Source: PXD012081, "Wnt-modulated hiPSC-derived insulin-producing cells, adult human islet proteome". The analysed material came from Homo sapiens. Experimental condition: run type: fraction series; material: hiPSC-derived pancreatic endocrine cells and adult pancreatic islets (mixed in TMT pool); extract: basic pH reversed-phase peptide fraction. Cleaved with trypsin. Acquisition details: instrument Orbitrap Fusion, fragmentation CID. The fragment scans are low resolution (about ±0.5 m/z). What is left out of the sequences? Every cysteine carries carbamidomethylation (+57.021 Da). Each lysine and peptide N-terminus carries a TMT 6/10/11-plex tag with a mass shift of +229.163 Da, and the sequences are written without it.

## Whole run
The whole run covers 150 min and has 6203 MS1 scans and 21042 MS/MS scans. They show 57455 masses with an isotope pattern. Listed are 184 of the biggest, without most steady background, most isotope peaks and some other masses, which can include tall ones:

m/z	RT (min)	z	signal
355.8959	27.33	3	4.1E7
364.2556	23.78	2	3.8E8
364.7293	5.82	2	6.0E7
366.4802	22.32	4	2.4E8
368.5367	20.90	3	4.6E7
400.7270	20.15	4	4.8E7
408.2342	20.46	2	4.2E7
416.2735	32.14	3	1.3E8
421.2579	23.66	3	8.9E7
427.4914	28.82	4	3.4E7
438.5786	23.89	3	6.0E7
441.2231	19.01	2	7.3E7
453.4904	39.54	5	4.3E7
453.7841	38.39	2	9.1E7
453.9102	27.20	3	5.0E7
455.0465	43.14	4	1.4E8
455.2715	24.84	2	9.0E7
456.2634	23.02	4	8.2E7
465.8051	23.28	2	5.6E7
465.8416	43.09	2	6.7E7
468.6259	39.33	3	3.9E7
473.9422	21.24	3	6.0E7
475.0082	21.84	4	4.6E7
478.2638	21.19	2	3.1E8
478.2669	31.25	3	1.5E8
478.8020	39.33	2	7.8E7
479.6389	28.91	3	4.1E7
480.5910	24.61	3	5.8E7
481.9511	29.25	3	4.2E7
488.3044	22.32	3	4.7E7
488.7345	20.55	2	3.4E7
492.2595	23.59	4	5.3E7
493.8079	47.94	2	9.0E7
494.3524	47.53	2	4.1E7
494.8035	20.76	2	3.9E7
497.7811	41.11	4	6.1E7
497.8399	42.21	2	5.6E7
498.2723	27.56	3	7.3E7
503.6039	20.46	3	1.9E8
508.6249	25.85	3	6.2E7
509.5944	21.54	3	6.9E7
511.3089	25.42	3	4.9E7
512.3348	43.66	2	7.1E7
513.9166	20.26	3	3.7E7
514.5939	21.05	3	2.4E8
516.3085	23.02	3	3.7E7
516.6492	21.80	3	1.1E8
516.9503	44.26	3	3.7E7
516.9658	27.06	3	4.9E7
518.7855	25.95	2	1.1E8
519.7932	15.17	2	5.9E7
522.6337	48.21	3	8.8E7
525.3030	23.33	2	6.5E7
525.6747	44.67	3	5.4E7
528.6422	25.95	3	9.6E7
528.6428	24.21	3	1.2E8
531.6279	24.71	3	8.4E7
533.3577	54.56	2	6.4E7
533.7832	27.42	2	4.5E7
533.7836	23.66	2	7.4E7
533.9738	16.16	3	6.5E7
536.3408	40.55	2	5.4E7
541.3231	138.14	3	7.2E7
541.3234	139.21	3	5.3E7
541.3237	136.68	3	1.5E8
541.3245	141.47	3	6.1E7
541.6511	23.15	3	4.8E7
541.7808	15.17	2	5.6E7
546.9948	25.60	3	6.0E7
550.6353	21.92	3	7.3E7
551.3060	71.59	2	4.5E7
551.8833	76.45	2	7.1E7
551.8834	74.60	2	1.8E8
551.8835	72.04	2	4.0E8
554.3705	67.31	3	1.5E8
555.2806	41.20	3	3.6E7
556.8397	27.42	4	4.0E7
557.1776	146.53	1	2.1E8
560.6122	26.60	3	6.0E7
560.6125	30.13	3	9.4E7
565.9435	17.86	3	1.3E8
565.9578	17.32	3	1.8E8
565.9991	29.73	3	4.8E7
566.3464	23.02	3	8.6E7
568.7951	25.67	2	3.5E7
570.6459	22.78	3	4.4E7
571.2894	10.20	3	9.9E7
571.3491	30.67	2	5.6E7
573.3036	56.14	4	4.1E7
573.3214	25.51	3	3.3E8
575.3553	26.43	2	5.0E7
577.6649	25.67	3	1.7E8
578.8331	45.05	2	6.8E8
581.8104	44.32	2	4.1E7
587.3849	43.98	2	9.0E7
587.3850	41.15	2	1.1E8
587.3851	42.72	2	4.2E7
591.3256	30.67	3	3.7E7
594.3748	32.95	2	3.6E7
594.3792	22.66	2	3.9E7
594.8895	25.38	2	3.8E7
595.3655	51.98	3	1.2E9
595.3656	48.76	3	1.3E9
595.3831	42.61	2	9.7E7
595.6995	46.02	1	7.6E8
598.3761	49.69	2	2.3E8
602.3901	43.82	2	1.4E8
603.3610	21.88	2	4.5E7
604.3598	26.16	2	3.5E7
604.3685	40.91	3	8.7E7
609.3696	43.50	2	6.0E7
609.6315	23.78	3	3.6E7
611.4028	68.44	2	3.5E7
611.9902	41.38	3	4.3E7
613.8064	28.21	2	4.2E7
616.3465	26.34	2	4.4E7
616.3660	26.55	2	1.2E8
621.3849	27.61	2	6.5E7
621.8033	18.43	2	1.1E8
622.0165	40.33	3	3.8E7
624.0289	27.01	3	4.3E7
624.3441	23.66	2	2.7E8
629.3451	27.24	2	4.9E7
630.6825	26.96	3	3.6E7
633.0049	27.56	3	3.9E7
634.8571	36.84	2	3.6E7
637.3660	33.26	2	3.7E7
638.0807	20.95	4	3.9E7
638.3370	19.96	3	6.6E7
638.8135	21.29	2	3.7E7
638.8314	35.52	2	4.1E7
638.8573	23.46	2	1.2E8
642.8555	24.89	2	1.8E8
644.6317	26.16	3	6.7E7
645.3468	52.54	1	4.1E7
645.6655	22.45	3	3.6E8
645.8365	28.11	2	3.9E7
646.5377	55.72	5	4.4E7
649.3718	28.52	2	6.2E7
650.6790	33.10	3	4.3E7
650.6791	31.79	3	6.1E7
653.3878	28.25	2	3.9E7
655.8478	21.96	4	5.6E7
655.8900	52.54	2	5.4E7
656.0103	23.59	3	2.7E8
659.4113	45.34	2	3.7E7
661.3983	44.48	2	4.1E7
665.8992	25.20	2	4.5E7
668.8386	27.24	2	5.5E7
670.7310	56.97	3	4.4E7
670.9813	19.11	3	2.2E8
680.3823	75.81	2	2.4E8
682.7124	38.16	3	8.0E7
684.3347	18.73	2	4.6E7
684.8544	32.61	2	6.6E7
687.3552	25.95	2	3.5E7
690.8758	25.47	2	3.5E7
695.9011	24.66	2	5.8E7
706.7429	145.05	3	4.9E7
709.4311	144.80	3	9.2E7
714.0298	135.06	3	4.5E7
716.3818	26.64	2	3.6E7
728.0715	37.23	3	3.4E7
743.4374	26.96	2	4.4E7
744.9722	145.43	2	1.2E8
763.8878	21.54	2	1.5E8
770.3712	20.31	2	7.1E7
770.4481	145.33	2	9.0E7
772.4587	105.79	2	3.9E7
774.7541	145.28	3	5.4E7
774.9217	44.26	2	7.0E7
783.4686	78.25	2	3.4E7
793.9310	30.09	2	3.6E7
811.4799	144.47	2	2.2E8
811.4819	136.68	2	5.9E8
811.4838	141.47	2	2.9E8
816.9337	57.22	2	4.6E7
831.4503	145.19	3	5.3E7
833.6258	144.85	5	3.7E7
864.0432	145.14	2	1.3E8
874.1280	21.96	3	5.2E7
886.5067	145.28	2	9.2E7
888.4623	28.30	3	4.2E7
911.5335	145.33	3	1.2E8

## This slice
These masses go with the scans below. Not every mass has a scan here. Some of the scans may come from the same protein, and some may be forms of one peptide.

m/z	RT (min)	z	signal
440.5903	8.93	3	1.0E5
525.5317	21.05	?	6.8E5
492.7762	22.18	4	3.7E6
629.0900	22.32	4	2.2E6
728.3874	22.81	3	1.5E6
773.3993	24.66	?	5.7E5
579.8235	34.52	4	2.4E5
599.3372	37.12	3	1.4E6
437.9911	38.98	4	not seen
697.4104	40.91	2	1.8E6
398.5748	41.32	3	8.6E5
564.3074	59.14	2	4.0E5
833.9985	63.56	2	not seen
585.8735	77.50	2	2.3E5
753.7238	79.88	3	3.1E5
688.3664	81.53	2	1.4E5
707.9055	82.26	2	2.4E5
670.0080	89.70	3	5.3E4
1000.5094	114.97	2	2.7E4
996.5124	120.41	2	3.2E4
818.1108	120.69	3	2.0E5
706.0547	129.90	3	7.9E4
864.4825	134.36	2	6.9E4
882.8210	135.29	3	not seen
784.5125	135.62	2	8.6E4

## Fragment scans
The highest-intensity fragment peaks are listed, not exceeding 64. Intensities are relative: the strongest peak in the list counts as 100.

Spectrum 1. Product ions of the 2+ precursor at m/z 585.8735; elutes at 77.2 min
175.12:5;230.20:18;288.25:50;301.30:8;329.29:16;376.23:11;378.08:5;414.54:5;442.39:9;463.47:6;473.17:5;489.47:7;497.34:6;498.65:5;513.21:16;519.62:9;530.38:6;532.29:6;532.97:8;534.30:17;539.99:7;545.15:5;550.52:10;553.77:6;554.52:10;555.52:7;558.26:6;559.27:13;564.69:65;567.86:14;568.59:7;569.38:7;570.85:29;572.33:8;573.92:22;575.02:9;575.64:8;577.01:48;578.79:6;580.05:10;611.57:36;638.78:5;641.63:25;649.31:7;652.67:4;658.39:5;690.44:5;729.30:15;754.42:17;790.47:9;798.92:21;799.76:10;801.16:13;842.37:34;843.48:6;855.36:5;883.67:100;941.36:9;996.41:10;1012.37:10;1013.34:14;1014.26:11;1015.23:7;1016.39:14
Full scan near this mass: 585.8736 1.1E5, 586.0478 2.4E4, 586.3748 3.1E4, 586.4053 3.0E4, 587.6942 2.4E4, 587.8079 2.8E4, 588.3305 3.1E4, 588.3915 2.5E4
Annotation: b(6) 883.67, y(2) 288.25, precursor-H2O^2+ 577.01, y(7) 842.37, b(5) 754.42, b(3) 513.21, b(1) 329.29, y(6) 729.30, b(2) 442.39, a(1) 301.30, y(4) 530.38, y(7) 13C 843.48, y(1) 175.12, y(5) 658.39
Proposed peptide: VIAQLEIR
Confidence: 99%
Source protein: Microtubule-actin cross-linking factor 1, isoforms 1/2/3/4/5 (MACF1, Q9UPN3)

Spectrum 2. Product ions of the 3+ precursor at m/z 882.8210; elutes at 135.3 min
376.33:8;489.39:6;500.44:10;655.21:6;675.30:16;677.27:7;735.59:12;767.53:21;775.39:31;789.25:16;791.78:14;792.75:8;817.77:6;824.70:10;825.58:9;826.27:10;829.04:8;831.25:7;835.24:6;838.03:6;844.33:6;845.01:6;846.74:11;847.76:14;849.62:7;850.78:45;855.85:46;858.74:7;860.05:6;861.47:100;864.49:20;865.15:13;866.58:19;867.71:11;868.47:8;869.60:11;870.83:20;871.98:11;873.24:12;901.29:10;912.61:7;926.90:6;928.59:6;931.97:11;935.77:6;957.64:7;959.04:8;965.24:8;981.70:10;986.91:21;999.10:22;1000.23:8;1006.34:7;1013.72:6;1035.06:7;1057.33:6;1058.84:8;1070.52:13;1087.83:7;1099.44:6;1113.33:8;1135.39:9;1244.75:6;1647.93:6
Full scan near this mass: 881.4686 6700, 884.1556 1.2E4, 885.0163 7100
Annotation: b(7) 855.85, y(12)^2+ 775.39, b(13)^2+ 767.53, b(17)^2+ 986.91, y(4) 675.30, b(19)-H2O^2+ or a(9) 1070.52, b(15)^2+ 873.24, y(15)^2+ 931.97, y(7)-H2O 981.70, y(7)^2+ 500.44, b(14)^2+ 824.70, y(1) 376.33, y(2) 489.39, b(14) 1647.93
Proposed peptide: LVAGLTANEGSQYNPQVADLK
Confidence: 90%
Source protein: Peroxisome proliferator-activated receptor delta (PPARD, Q03181)

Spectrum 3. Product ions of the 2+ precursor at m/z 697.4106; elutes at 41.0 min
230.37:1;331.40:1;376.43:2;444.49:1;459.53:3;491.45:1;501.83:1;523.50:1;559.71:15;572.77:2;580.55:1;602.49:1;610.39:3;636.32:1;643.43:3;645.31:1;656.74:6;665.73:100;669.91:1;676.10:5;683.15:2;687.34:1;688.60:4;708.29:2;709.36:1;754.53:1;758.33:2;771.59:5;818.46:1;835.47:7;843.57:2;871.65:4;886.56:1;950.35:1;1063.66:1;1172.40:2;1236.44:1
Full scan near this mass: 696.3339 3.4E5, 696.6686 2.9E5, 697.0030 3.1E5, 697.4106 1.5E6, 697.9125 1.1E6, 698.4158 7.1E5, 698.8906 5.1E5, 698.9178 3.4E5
Annotation: b(3) 559.71, y(5) 835.47, precursor-H2O^2+ 688.60, b(6) 871.65, y(1) 376.43, a(6) 843.57, b(5) 758.33
Proposed peptide: TLDQAIM(ox)K
Confidence: 99%
Source protein: DNA repair protein RAD50 (RAD50, Q92878)

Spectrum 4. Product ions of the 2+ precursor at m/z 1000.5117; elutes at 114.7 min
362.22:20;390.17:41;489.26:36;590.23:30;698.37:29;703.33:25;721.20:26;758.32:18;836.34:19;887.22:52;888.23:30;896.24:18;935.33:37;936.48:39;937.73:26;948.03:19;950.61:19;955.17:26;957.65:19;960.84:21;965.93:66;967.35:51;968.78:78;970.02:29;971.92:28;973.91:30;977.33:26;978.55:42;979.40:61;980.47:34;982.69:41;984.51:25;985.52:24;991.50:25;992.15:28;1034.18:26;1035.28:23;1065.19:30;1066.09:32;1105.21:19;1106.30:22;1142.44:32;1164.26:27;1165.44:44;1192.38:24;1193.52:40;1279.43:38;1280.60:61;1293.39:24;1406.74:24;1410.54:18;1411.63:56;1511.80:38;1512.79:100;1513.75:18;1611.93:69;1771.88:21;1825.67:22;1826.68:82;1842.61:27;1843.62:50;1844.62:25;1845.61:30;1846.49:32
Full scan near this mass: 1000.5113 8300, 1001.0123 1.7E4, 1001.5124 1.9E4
Annotation: b(1) 390.17, y(14) 1511.80, y(12) 1279.43, y(8) 935.33, b(2) 489.26, b(3) 590.23, b(4) 721.20, b(4)-H2O 703.33, precursor-H2O^2+ 991.50, y(11) 1192.38, b(15) 1825.67, a(1) 362.22, y(7) 836.34, y(13) 1410.54
Proposed peptide: CVTMSSAVVQLYAADR
Confidence: 99%
Source protein: Actin nucleation-promoting factor WASL (WASL, O00401)

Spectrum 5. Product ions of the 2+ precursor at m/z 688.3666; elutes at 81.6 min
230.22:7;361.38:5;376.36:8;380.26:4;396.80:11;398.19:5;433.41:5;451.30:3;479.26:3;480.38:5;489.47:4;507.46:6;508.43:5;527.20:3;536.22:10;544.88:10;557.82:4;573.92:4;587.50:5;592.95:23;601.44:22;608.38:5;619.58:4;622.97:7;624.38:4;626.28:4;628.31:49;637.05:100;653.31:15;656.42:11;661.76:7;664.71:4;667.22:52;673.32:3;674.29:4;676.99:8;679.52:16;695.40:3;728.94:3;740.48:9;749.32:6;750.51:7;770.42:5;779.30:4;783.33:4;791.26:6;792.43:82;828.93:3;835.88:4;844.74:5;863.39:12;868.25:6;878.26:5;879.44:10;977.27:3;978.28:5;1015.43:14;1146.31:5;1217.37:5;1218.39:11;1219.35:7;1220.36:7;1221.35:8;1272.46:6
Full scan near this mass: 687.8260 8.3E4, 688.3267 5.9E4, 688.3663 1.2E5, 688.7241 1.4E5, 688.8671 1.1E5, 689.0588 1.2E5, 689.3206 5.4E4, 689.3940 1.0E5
Annotation: precursor-H2O^2+ 679.52, y(6) 1015.43, y(4) 740.48, y(1) 376.36, b(1) 361.38, a(3) 608.38, y(2) 433.41, a(2) 480.38, b(4) 783.33
Proposed peptide: MFQFCGK
Confidence: 90%
Source protein: Zinc finger MYM-type protein 4 (ZMYM4, Q5VZL5)

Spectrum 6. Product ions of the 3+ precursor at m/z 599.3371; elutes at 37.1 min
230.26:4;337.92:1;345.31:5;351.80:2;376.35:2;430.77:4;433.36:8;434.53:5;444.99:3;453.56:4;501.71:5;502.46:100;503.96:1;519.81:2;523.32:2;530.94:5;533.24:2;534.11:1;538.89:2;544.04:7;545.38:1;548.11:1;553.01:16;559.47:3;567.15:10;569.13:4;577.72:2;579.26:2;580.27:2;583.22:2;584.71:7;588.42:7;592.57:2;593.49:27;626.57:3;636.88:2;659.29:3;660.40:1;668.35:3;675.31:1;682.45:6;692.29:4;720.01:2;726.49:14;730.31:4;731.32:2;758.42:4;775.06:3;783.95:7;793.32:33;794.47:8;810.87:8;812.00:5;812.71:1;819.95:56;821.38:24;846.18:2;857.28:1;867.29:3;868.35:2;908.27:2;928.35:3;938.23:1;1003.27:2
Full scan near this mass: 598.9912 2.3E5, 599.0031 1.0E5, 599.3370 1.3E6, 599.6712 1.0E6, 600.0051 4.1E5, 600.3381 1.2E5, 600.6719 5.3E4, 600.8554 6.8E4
Annotation: b(4)^2+ 502.46, y(5) 793.32, b(5)^2+ 553.01, y(8)^2+ 726.49, y(5) 13C 794.47, y(2) 433.36, b(7)^2+ 682.45, b(1) 345.31, y(1) 376.35
Proposed peptide: DKWDTVCGK
Confidence: 99%
Source protein: Microtubule-actin cross-linking factor 1, isoforms 1/2/3/4/5 (MACF1, Q9UPN3)

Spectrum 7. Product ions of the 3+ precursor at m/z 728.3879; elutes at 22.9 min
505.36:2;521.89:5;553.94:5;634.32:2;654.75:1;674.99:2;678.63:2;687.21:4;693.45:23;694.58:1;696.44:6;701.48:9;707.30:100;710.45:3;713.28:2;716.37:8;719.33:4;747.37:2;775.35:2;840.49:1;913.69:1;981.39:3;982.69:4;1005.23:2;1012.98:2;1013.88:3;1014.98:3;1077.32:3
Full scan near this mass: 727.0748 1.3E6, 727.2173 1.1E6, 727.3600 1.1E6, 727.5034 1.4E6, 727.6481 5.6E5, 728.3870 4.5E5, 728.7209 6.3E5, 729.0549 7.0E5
Annotation: b(5)^2+ 553.94
Proposed peptide: QM(ox)EKDNSELEEK
Confidence: 90%
Source protein: DNA repair protein RAD50 (RAD50, Q92878)

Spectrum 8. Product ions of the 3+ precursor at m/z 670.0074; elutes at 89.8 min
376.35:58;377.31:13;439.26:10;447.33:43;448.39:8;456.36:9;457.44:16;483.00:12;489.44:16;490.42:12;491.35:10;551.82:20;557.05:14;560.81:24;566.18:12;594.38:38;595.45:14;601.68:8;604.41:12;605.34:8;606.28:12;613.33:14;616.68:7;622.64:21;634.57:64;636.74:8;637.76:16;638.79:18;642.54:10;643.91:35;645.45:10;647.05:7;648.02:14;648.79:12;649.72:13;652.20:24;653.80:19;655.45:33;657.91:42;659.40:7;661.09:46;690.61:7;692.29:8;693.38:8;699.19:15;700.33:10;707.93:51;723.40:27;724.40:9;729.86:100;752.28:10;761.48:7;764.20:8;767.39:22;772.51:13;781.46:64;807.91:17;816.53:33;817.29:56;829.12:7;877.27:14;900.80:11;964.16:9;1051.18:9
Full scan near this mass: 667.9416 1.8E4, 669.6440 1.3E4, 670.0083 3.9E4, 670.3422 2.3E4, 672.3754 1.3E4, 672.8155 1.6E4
Annotation: b(12)^2+ 781.46, b(10)-H2O^2+ 634.57, y(1) 376.35, b(13)^2+ 817.29, b(11)^2+ 707.93, y(2) 447.33, y(3) 594.38, y(4) 723.40, y(3) 13C 595.45, b(6) 877.27, b(12)-H2O^2+ 772.51, y(1) 13C 377.31, y(8)^2+ 566.18, b(7)^2+ 483.00, y(4) 13C 724.40, y(2) 13C 448.39, b(4) 692.29, y(9)^2+ 601.68
Proposed peptide: SLM(ox)DNASSSFEFAK
Confidence: 99%
Source protein: Intraflagellar transport protein 56 (IFT56, A0AVF1)

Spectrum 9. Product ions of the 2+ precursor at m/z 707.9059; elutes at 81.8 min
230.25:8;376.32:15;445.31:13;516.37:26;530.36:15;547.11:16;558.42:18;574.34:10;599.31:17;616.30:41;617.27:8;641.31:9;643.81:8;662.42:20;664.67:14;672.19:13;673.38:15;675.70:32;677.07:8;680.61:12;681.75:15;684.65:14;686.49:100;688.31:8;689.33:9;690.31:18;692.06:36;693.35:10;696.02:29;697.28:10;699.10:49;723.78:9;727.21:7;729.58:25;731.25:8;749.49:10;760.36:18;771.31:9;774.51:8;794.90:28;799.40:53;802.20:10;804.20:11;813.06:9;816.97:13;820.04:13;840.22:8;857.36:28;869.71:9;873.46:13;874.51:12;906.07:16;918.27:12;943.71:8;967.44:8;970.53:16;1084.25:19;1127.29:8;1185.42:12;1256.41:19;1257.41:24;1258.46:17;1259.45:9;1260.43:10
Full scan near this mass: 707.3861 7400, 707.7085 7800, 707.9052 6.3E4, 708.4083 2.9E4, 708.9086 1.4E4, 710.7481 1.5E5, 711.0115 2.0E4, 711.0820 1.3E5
Annotation: b(4) 686.49, b(5) 799.40, precursor-H2O^2+ 699.10, y(5) 616.30, y(7) 857.36, y(6) 729.58, b(3) 558.42, y(5)-NH3 599.31, y(8) 970.53, a(3) 530.36, b(2) 445.31, y(5) 13C 617.27, b(7) 967.44
Proposed peptide: TNIQLPACLR
Confidence: 99%
Source protein: Conserved oligomeric Golgi complex subunit 8 (COG8, Q96MW5)

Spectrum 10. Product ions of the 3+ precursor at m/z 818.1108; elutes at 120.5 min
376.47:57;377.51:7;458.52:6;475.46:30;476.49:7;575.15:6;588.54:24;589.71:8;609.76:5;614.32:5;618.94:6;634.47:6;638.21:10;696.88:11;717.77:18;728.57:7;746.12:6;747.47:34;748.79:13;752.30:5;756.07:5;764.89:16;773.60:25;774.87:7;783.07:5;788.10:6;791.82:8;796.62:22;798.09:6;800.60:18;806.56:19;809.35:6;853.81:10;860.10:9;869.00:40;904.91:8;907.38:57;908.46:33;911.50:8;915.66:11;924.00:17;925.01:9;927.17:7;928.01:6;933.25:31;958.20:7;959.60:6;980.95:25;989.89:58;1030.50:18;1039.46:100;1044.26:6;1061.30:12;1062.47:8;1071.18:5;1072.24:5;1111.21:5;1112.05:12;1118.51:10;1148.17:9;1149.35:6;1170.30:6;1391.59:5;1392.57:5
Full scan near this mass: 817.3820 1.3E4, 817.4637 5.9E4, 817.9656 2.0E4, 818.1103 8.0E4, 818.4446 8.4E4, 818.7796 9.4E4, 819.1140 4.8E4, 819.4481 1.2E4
Annotation: b(17)^2+ 1039.46, b(16)^2+ 989.89, y(1) 376.47, b(5) 907.38, b(4) 747.47, b(5) 13C 908.46, b(15)^2+ 933.25, y(2) 475.46, y(13)^2+ 773.60, y(3) 588.54, y(5)-H2O 800.60, y(4) 717.77, b(15)-H2O^2+ 924.00, y(6)-NH3 915.66, y(14)^2+ 853.81, y(3) 13C 589.71, y(1) 13C 377.51, y(2) 13C 476.49, b(3) 634.47
Proposed peptide: QYLLCPGSSGVENTELVK
Confidence: 99%
Source protein: DNA-directed RNA polymerase III subunit RPC5 (POLR3E, Q9NVU0)

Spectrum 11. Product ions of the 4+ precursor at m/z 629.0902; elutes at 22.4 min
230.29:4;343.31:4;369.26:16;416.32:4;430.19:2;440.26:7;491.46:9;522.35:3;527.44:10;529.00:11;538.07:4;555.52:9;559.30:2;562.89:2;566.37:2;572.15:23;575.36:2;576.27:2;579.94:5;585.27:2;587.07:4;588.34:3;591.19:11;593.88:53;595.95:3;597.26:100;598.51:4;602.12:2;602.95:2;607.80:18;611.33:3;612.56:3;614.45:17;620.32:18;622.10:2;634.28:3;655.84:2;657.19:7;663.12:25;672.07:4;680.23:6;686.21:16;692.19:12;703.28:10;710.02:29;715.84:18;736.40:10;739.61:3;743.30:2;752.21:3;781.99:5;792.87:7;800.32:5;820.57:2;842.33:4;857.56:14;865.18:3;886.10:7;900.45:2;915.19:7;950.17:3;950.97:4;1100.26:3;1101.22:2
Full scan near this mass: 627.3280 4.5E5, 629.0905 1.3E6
Annotation: y(6)-NH3 597.26, b(13)^3+ or b(7)-H2O^2+ 663.12, b(10)^3+ 572.15, b(15)^3+ or a(2) 715.84, y(6) 614.45, y(3) 369.26, b(10)^2+ 857.56, b(14)^3+ 692.19, b(11)^3+ 591.19, y(5) 527.44, b(8)^2+ 736.40, y(4) 440.26, y(8) 800.32, b(7)^2+ 672.07
Proposed peptide: KRDQEQVELEGESSAPPR
Confidence: 99%
Source protein: DET1- and DDB1-associated protein 1 (DDA1, Q9BW61)

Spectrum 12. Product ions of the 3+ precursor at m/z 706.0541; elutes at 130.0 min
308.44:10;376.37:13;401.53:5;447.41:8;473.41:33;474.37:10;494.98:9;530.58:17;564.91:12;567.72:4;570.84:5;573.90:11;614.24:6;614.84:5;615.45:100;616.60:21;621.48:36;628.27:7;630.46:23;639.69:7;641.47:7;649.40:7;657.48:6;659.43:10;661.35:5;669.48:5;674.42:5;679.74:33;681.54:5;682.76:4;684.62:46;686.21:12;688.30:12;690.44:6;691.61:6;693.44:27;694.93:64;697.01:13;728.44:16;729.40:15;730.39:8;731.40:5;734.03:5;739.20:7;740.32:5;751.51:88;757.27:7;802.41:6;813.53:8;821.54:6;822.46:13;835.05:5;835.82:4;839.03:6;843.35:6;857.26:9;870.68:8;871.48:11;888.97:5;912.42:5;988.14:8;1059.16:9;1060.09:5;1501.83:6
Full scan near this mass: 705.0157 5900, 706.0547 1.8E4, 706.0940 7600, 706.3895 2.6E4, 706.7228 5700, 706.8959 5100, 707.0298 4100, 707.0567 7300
Annotation: y(4) 615.45, b(11)^2+ 751.51, b(10)^2+ 694.93, b(9)-H2O^2+ 621.48, b(9)^2+ 630.46, y(4) 13C 616.60, b(7)^2+ 530.58, y(5) 728.44, y(1) 376.37, y(9)^2+ or b(8)-H2O^2+ 564.91, b(8)^2+ 573.90, y(4)^2+ 308.44, b(6)^2+ 494.98, y(6) 857.26, y(2) 447.41, b(11) 1501.83, b(5) 802.41, b(4) 674.42
Proposed peptide: AEPM(ox)QWASLELPAAK
Confidence: 99%
Source protein: Cysteine and histidine-rich domain-containing protein 1 (CHORDC1, Q9UHD1)

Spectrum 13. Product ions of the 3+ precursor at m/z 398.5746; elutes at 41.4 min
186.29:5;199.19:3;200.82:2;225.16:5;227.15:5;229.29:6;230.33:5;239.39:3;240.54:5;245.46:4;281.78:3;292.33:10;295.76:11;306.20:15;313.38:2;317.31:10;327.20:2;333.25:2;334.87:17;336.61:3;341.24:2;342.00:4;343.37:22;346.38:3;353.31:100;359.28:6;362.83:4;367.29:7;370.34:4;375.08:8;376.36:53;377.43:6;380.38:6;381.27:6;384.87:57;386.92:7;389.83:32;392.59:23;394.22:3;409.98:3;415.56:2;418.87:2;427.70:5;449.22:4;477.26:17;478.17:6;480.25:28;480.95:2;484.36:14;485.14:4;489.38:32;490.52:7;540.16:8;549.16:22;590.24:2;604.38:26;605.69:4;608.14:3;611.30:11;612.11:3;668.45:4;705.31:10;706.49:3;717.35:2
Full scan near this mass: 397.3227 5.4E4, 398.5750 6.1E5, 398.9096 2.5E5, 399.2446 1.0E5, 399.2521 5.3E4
Annotation: y(4)^2+ 353.31, y(1) 376.36, b(3) 489.38, y(3) 604.38, precursor-H2O^3+ 392.59, b(5)-H2O^2+ 343.37, b(4)^2+ 295.76, y(4) 705.31, b(3) 13C 490.52, y(1) 13C 377.43, y(4) 13C 706.49
Proposed peptide: TSATLDK
Confidence: 40%
Alternatives: TASTDLK, probability 15%
More than one sequence is compatible with the scan.

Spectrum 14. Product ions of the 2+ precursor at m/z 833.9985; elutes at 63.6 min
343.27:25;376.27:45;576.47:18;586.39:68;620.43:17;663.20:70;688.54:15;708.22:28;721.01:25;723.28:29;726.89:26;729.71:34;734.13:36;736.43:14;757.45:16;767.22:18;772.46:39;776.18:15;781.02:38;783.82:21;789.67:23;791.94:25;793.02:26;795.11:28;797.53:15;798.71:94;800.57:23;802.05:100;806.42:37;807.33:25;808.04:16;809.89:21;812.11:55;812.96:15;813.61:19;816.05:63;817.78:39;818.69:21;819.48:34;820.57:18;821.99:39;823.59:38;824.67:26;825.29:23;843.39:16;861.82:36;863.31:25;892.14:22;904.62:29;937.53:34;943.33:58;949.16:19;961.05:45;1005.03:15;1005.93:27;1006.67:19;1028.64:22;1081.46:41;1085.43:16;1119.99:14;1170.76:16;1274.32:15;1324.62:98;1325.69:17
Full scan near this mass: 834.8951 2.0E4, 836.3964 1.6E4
Annotation: y(13) 1324.62, y(13)^2+ 663.20, y(3) 586.39, y(1) 376.27, b(11) 1081.46, y(5) 772.46, b(8)-H2O 806.42, b(1) 343.27, y(9) 1028.64, y(13) 13C 1325.69, y(6) 843.39
Proposed peptide: LPAAGGGAAGEPLK
Confidence: 99%
Source protein: E3 ubiquitin-protein ligase TRIM71 (TRIM71, Q2Q1W2)

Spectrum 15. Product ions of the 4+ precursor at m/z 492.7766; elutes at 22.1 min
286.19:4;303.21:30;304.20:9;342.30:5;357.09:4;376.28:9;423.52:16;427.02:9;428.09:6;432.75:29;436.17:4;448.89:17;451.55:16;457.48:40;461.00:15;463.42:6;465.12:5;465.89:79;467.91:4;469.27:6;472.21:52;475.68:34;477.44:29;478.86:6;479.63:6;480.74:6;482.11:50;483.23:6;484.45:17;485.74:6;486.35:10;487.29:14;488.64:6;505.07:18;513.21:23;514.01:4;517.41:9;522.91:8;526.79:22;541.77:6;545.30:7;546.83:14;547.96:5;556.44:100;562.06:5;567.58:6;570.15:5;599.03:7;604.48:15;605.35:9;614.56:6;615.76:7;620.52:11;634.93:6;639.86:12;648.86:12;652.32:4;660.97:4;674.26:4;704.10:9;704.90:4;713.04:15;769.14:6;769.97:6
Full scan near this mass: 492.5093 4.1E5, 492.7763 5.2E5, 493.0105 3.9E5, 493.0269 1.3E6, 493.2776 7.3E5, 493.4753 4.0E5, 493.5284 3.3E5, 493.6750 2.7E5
Annotation: b(12)^3+ 556.44, b(10)^3+ 475.68, y(2) 303.21, b(11)^3+ 513.21, b(6)^2+ 484.45, y(4) 545.30, y(5) 674.26
Proposed peptide: RLSQRPTPEELEQR
Confidence: 90%
Source protein: Phosphatase and actin regulator 4 (PHACTR4, Q8IZ21)

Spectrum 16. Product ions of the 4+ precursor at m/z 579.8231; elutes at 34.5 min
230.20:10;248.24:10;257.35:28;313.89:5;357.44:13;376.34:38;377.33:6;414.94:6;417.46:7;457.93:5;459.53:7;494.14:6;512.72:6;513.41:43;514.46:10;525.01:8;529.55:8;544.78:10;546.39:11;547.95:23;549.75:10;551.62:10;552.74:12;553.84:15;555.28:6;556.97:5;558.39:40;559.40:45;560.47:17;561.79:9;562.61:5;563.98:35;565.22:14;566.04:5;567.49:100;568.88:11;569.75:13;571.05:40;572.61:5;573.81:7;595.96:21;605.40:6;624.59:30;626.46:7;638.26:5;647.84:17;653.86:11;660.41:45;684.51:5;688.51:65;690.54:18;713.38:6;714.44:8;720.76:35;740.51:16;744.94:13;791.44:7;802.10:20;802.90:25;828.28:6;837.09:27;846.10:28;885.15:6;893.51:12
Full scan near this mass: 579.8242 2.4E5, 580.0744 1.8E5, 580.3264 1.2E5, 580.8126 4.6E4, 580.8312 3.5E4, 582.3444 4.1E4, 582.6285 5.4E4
Annotation: y(2) 513.41, y(1) 376.34, y(8)^2+ 624.59, y(2)^2+ 257.35, b(12)^2+ 846.10, b(12)-H2O^2+ 837.09, b(11)^2+ 802.90, y(9)^2+ 690.54, y(4)^2+ 357.44, b(13)-H2O^2+ 893.51, y(2) 13C 514.46, y(11)^3+ 561.79, y(3) 626.46, y(4) 713.38, y(1) 13C 377.33, y(3)^2+ 313.89
Proposed peptide: ETSSFRMRHLQ(deam)SLHK
Confidence: 65%
Alternatives: ETSSFRMRHLQSLHK picked at isotope +1, probability 15%
Either deamidation, or the instrument picked a heavier isotope.
Source protein: Microtubule-actin cross-linking factor 1, isoforms 1/2/3/4/5 (MACF1, Q9UPN3), if the peptide is right

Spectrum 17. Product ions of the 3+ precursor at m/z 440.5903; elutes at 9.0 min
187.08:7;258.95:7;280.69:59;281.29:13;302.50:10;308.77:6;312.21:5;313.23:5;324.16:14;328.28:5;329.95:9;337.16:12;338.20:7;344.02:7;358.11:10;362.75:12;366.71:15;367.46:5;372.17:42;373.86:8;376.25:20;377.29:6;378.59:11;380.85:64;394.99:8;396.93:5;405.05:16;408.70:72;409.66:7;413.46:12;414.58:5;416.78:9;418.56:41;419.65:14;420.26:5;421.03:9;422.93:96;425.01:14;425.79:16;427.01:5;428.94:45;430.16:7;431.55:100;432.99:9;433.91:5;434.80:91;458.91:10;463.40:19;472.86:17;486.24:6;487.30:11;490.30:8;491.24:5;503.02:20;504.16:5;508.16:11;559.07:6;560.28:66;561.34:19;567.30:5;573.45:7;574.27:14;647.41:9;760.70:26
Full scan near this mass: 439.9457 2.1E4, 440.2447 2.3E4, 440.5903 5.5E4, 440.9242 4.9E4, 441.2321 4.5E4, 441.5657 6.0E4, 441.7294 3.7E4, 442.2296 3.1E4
Annotation: precursor-H2O^3+ 434.80, y(3) or b(3) 560.28, y(5)^2+ or b(5)^2+ 380.85, y(3)^2+ or b(3)^2+ 280.69, b(6)^2+ 428.94, y(1) 376.25, y(2) 463.40, b(7)^2+ 472.86, y(4)^2+ 324.16, b(4)^2+ 337.16, y(4) 647.41, y(1) 13C 377.29
Proposed peptide: DQSLSPSK
Confidence: 99%
Source protein: Membrane-associated guanylate kinase, WW and PDZ domain-containing protein 3 (MAGI3, Q5TCQ9)

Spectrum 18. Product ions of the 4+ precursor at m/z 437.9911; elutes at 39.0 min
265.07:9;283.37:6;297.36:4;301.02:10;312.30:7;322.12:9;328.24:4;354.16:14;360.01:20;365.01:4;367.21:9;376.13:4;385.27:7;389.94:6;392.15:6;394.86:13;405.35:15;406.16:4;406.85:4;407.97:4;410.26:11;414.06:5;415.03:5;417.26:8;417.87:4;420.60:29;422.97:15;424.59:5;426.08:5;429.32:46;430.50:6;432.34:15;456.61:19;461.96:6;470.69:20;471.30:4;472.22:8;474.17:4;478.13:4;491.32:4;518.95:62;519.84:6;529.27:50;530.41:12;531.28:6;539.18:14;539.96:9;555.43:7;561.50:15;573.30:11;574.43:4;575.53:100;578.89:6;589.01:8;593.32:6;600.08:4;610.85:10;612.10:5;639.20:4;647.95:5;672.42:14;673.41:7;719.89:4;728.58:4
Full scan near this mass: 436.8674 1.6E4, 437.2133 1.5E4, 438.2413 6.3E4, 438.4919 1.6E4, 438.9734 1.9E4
Annotation: b(8)^2+ 575.53, b(7)^2+ 518.95, y(4) 529.27, y(9)^3+ 360.01, y(8)^2+ 470.69, a(2) 432.34, y(9)^2+ 539.18, b(4) 672.42, y(4) 13C 530.41, b(3) 573.30, b(9)^2+ 610.85, y(10)^2+ 589.01, y(3) 472.22, b(4) 13C 673.41, y(2) 312.30, b(3) 13C 574.43
Proposed peptide: ETLVHLNLAGCHR
Confidence: 99%
Source protein: F-box/LRR-repeat protein 19 (FBXL19, Q6PCT2)

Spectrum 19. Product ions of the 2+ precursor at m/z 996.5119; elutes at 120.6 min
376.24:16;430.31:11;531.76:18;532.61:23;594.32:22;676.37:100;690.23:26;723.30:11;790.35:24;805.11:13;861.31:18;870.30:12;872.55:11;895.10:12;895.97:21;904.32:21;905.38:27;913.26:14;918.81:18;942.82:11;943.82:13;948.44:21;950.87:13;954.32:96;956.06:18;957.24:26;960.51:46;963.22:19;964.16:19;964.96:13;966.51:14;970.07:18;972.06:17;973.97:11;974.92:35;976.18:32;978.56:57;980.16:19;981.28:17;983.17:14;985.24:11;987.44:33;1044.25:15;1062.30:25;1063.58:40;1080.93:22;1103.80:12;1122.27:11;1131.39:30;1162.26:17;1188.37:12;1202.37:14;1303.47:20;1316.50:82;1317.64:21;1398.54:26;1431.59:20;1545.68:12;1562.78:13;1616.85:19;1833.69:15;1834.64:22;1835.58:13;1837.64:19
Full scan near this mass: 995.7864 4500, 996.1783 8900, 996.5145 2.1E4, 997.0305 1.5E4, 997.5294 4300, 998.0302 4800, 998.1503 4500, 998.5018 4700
Relative to scan 8, this peptide measures about 15.99 Da lighter. The peaks in common include that scan's y(1), y(3) and y(4). Shifted by that mass: that scan's b(4) to 676.37, b(6) to 861.31.
Annotation: b(4) 676.37, y(10) 1316.50, precursor-H2O^2+ 987.44, y(8) 1131.39, y(6) 957.24, b(11) 1398.54, b(5) 790.35, y(3) 594.32, b(7) 948.44, y(10) 13C 1317.64, y(11) 1431.59, b(13) 1616.85, b(6) 861.31, y(1) 376.24, y(7) 1044.25, y(9) 1202.37, y(12) 1562.78, b(12) 1545.68, y(5) 870.30, b(2) 430.31, y(4) 723.30, b(9) 1122.27
Proposed peptide: SLMDNASSSFEFAK
Confidence: 99%
Source protein: Intraflagellar transport protein 56 (IFT56, A0AVF1)

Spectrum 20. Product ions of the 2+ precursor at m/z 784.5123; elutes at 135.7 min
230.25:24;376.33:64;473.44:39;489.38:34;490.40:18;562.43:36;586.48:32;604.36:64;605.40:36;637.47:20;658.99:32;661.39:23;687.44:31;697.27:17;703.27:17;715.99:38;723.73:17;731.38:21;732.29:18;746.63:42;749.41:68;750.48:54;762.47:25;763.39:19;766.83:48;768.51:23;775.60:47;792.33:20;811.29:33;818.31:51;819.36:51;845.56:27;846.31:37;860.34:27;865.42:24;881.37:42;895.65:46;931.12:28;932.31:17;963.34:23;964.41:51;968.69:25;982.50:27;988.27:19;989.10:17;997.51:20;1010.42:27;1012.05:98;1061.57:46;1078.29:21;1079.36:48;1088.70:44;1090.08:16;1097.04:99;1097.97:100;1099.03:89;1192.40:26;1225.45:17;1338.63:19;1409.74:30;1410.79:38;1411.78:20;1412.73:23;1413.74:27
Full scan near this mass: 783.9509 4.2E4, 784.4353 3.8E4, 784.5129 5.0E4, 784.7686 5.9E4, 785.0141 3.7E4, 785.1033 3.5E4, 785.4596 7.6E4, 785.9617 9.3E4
Annotation: y(1) 376.33, b(7)-H2O 964.41, b(8) 1079.36, precursor-H2O^2+ 775.60, b(6) 881.37, y(2) 489.38, y(3) 586.48, y(4) 687.44, y(7) 1010.42, b(7) 982.50, b(9) 1192.40, b(5) 768.51, y(9) 1225.45
Proposed peptide: INTPLLTPLK
Confidence: 99%
Source protein: Ubiquitin carboxyl-terminal hydrolase 1 (USP1, O94782)

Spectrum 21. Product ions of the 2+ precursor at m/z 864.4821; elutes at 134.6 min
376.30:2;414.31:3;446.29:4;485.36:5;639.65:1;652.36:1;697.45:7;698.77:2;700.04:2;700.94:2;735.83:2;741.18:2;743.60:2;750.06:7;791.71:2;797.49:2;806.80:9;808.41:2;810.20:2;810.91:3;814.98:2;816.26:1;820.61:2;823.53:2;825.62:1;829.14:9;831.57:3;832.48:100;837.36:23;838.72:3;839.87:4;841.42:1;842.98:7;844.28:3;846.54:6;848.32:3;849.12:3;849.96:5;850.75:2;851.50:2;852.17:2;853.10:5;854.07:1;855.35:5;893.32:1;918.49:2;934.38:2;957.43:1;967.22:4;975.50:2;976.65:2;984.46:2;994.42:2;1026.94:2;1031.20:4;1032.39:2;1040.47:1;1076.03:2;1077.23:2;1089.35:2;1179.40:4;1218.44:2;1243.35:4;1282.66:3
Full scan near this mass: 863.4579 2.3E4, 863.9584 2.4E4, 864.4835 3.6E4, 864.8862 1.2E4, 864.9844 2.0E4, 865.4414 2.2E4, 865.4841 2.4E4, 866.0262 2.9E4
Annotation: b(5) 697.45, b(3) 485.36, y(4) 446.29, b(10) 1282.66, b(2) 414.31
Proposed peptide: ALAPDLM(ox)PLDLSAR
Confidence: 90%
Source protein: Zinc finger protein 516 (ZNF516, Q92618)

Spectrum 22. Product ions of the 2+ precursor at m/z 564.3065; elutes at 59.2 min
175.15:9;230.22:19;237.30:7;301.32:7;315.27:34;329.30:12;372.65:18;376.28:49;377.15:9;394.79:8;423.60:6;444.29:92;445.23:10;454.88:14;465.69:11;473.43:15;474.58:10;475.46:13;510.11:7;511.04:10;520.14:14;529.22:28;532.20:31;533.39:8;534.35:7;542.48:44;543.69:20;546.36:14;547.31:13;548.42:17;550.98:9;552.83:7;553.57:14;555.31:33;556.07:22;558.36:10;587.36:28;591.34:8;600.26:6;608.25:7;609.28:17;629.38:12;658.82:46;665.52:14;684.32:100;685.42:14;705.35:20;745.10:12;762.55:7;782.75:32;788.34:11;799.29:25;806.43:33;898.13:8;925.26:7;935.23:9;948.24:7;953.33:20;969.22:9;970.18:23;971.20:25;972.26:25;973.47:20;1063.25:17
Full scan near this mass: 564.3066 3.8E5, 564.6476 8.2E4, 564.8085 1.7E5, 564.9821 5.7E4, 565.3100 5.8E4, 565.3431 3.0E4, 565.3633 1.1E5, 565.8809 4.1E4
Annotation: y(5) 684.32, b(2) 444.29, precursor-H2O^2+ 555.31, b(5) 806.43, y(6) 799.29, b(6) 953.33, b(4) 705.35, y(5) 13C 685.42, b(1) 329.30, b(5)-H2O 788.34, b(2) 13C 445.23, y(1) 175.15, b(3) 591.34, a(1) 301.32
Proposed peptide: VDFNTFR
Confidence: 99%
Source protein: Glutathione peroxidase 2 (GPX2, P18283)

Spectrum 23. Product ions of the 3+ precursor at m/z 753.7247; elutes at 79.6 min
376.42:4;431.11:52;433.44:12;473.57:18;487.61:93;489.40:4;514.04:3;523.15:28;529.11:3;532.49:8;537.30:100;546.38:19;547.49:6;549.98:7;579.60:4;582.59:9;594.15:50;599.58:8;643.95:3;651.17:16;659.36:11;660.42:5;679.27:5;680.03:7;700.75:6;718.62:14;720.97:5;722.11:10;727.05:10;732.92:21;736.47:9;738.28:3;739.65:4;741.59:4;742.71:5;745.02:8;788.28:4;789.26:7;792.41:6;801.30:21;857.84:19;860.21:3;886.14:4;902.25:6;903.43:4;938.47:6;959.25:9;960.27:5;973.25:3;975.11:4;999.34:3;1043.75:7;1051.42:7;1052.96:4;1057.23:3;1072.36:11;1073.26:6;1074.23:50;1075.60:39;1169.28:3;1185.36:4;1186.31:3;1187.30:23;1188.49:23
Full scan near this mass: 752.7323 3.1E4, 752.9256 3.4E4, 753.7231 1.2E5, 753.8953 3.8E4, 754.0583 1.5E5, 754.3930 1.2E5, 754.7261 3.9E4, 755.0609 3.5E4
Annotation: b(6)^2+ 487.61, b(5)^2+ 431.11, y(12)^2+ 594.15, y(11) 1074.23, y(12) 1187.30, b(12)^2+ 801.30, b(13)^2+ 857.84, b(9)^2+ 651.17, y(7) 659.36, b(7) 1072.36, b(4)-H2O or b(11)-H2O^2+ 727.05, b(11)^2+ 736.47, y(10) 959.25, b(7) 13C 1073.26, y(9) 902.25, y(7) 13C 660.42, y(10) 13C 960.27, b(10)^2+ 679.27, y(9) 13C 903.43, b(8) 1185.36, y(8) 788.28, b(5) 860.21, b(6) 973.25, b(8) 13C 1186.31, y(13)^2+ 643.95
Proposed peptide: SQHYDLVLN(deam)GNEIGGGSIR
Confidence: 95%
Source protein: Aspartate--tRNA ligase, mitochondrial (DARS2, Q6PI48)

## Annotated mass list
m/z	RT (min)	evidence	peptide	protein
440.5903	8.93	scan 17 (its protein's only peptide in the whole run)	DQSLSPSK	MAGI3 (rests on one peptide)
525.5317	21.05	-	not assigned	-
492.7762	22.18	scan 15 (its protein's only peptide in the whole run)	RLSQRPTPEELEQR	PHACTR4 (rests on one peptide)
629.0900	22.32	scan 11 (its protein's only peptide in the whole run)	KRDQEQVELEGESSAPPR	DDA1 (rests on one peptide)
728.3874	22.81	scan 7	QM(ox)EKDNSELEEK	RAD50
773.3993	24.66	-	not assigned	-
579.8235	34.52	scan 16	ETSSFRMRHLQ(deam)SLHK (uncertain)	MACF1, if the peptide is right
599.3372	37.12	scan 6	DKWDTVCGK	MACF1
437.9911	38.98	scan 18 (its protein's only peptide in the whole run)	ETLVHLNLAGCHR	FBXL19 (rests on one peptide)
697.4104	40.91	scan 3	TLDQAIM(ox)K	RAD50
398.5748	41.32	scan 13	TSATLDK (only a guess)	-
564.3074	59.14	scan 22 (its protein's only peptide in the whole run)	VDFNTFR	GPX2 (rests on one peptide)
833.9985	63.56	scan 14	LPAAGGGAAGEPLK	TRIM71
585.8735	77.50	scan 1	VIAQLEIR	MACF1
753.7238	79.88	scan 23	SQHYDLVLN(deam)GNEIGGGSIR	DARS2
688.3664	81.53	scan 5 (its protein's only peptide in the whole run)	MFQFCGK	ZMYM4 (rests on one peptide)
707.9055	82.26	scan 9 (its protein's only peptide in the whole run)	TNIQLPACLR	COG8 (rests on one peptide)
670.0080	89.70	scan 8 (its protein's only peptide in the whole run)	SLM(ox)DNASSSFEFAK	IFT56 (rests on one peptide)
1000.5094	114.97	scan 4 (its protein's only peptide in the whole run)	CVTMSSAVVQLYAADR	WASL (rests on one peptide)
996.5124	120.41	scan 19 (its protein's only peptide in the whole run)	SLMDNASSSFEFAK	IFT56 (rests on one peptide)
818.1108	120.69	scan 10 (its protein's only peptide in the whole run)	QYLLCPGSSGVENTELVK	POLR3E (rests on one peptide)
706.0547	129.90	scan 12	AEPM(ox)QWASLELPAAK	CHORDC1
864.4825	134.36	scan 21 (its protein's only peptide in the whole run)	ALAPDLM(ox)PLDLSAR	ZNF516 (rests on one peptide)
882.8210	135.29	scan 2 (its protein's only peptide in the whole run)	LVAGLTANEGSQYNPQVADLK	PPARD (rests on one peptide)
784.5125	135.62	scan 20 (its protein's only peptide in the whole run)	INTPLLTPLK	USP1 (rests on one peptide)

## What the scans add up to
- Scans 1 and 6: 2 peptides of Microtubule-actin cross-linking factor 1, isoforms 1/2/3/4/5 (MACF1, Q9UPN3). These scans cover residues 1259-1266 and 6640-6648 of its 7388 residues. Scan 16 may belong here too.
- Scans 3 and 7: 2 peptides of DNA repair protein RAD50 (RAD50, Q92878). These scans cover residues 281-292 and 1127-1134 of its 1312 residues.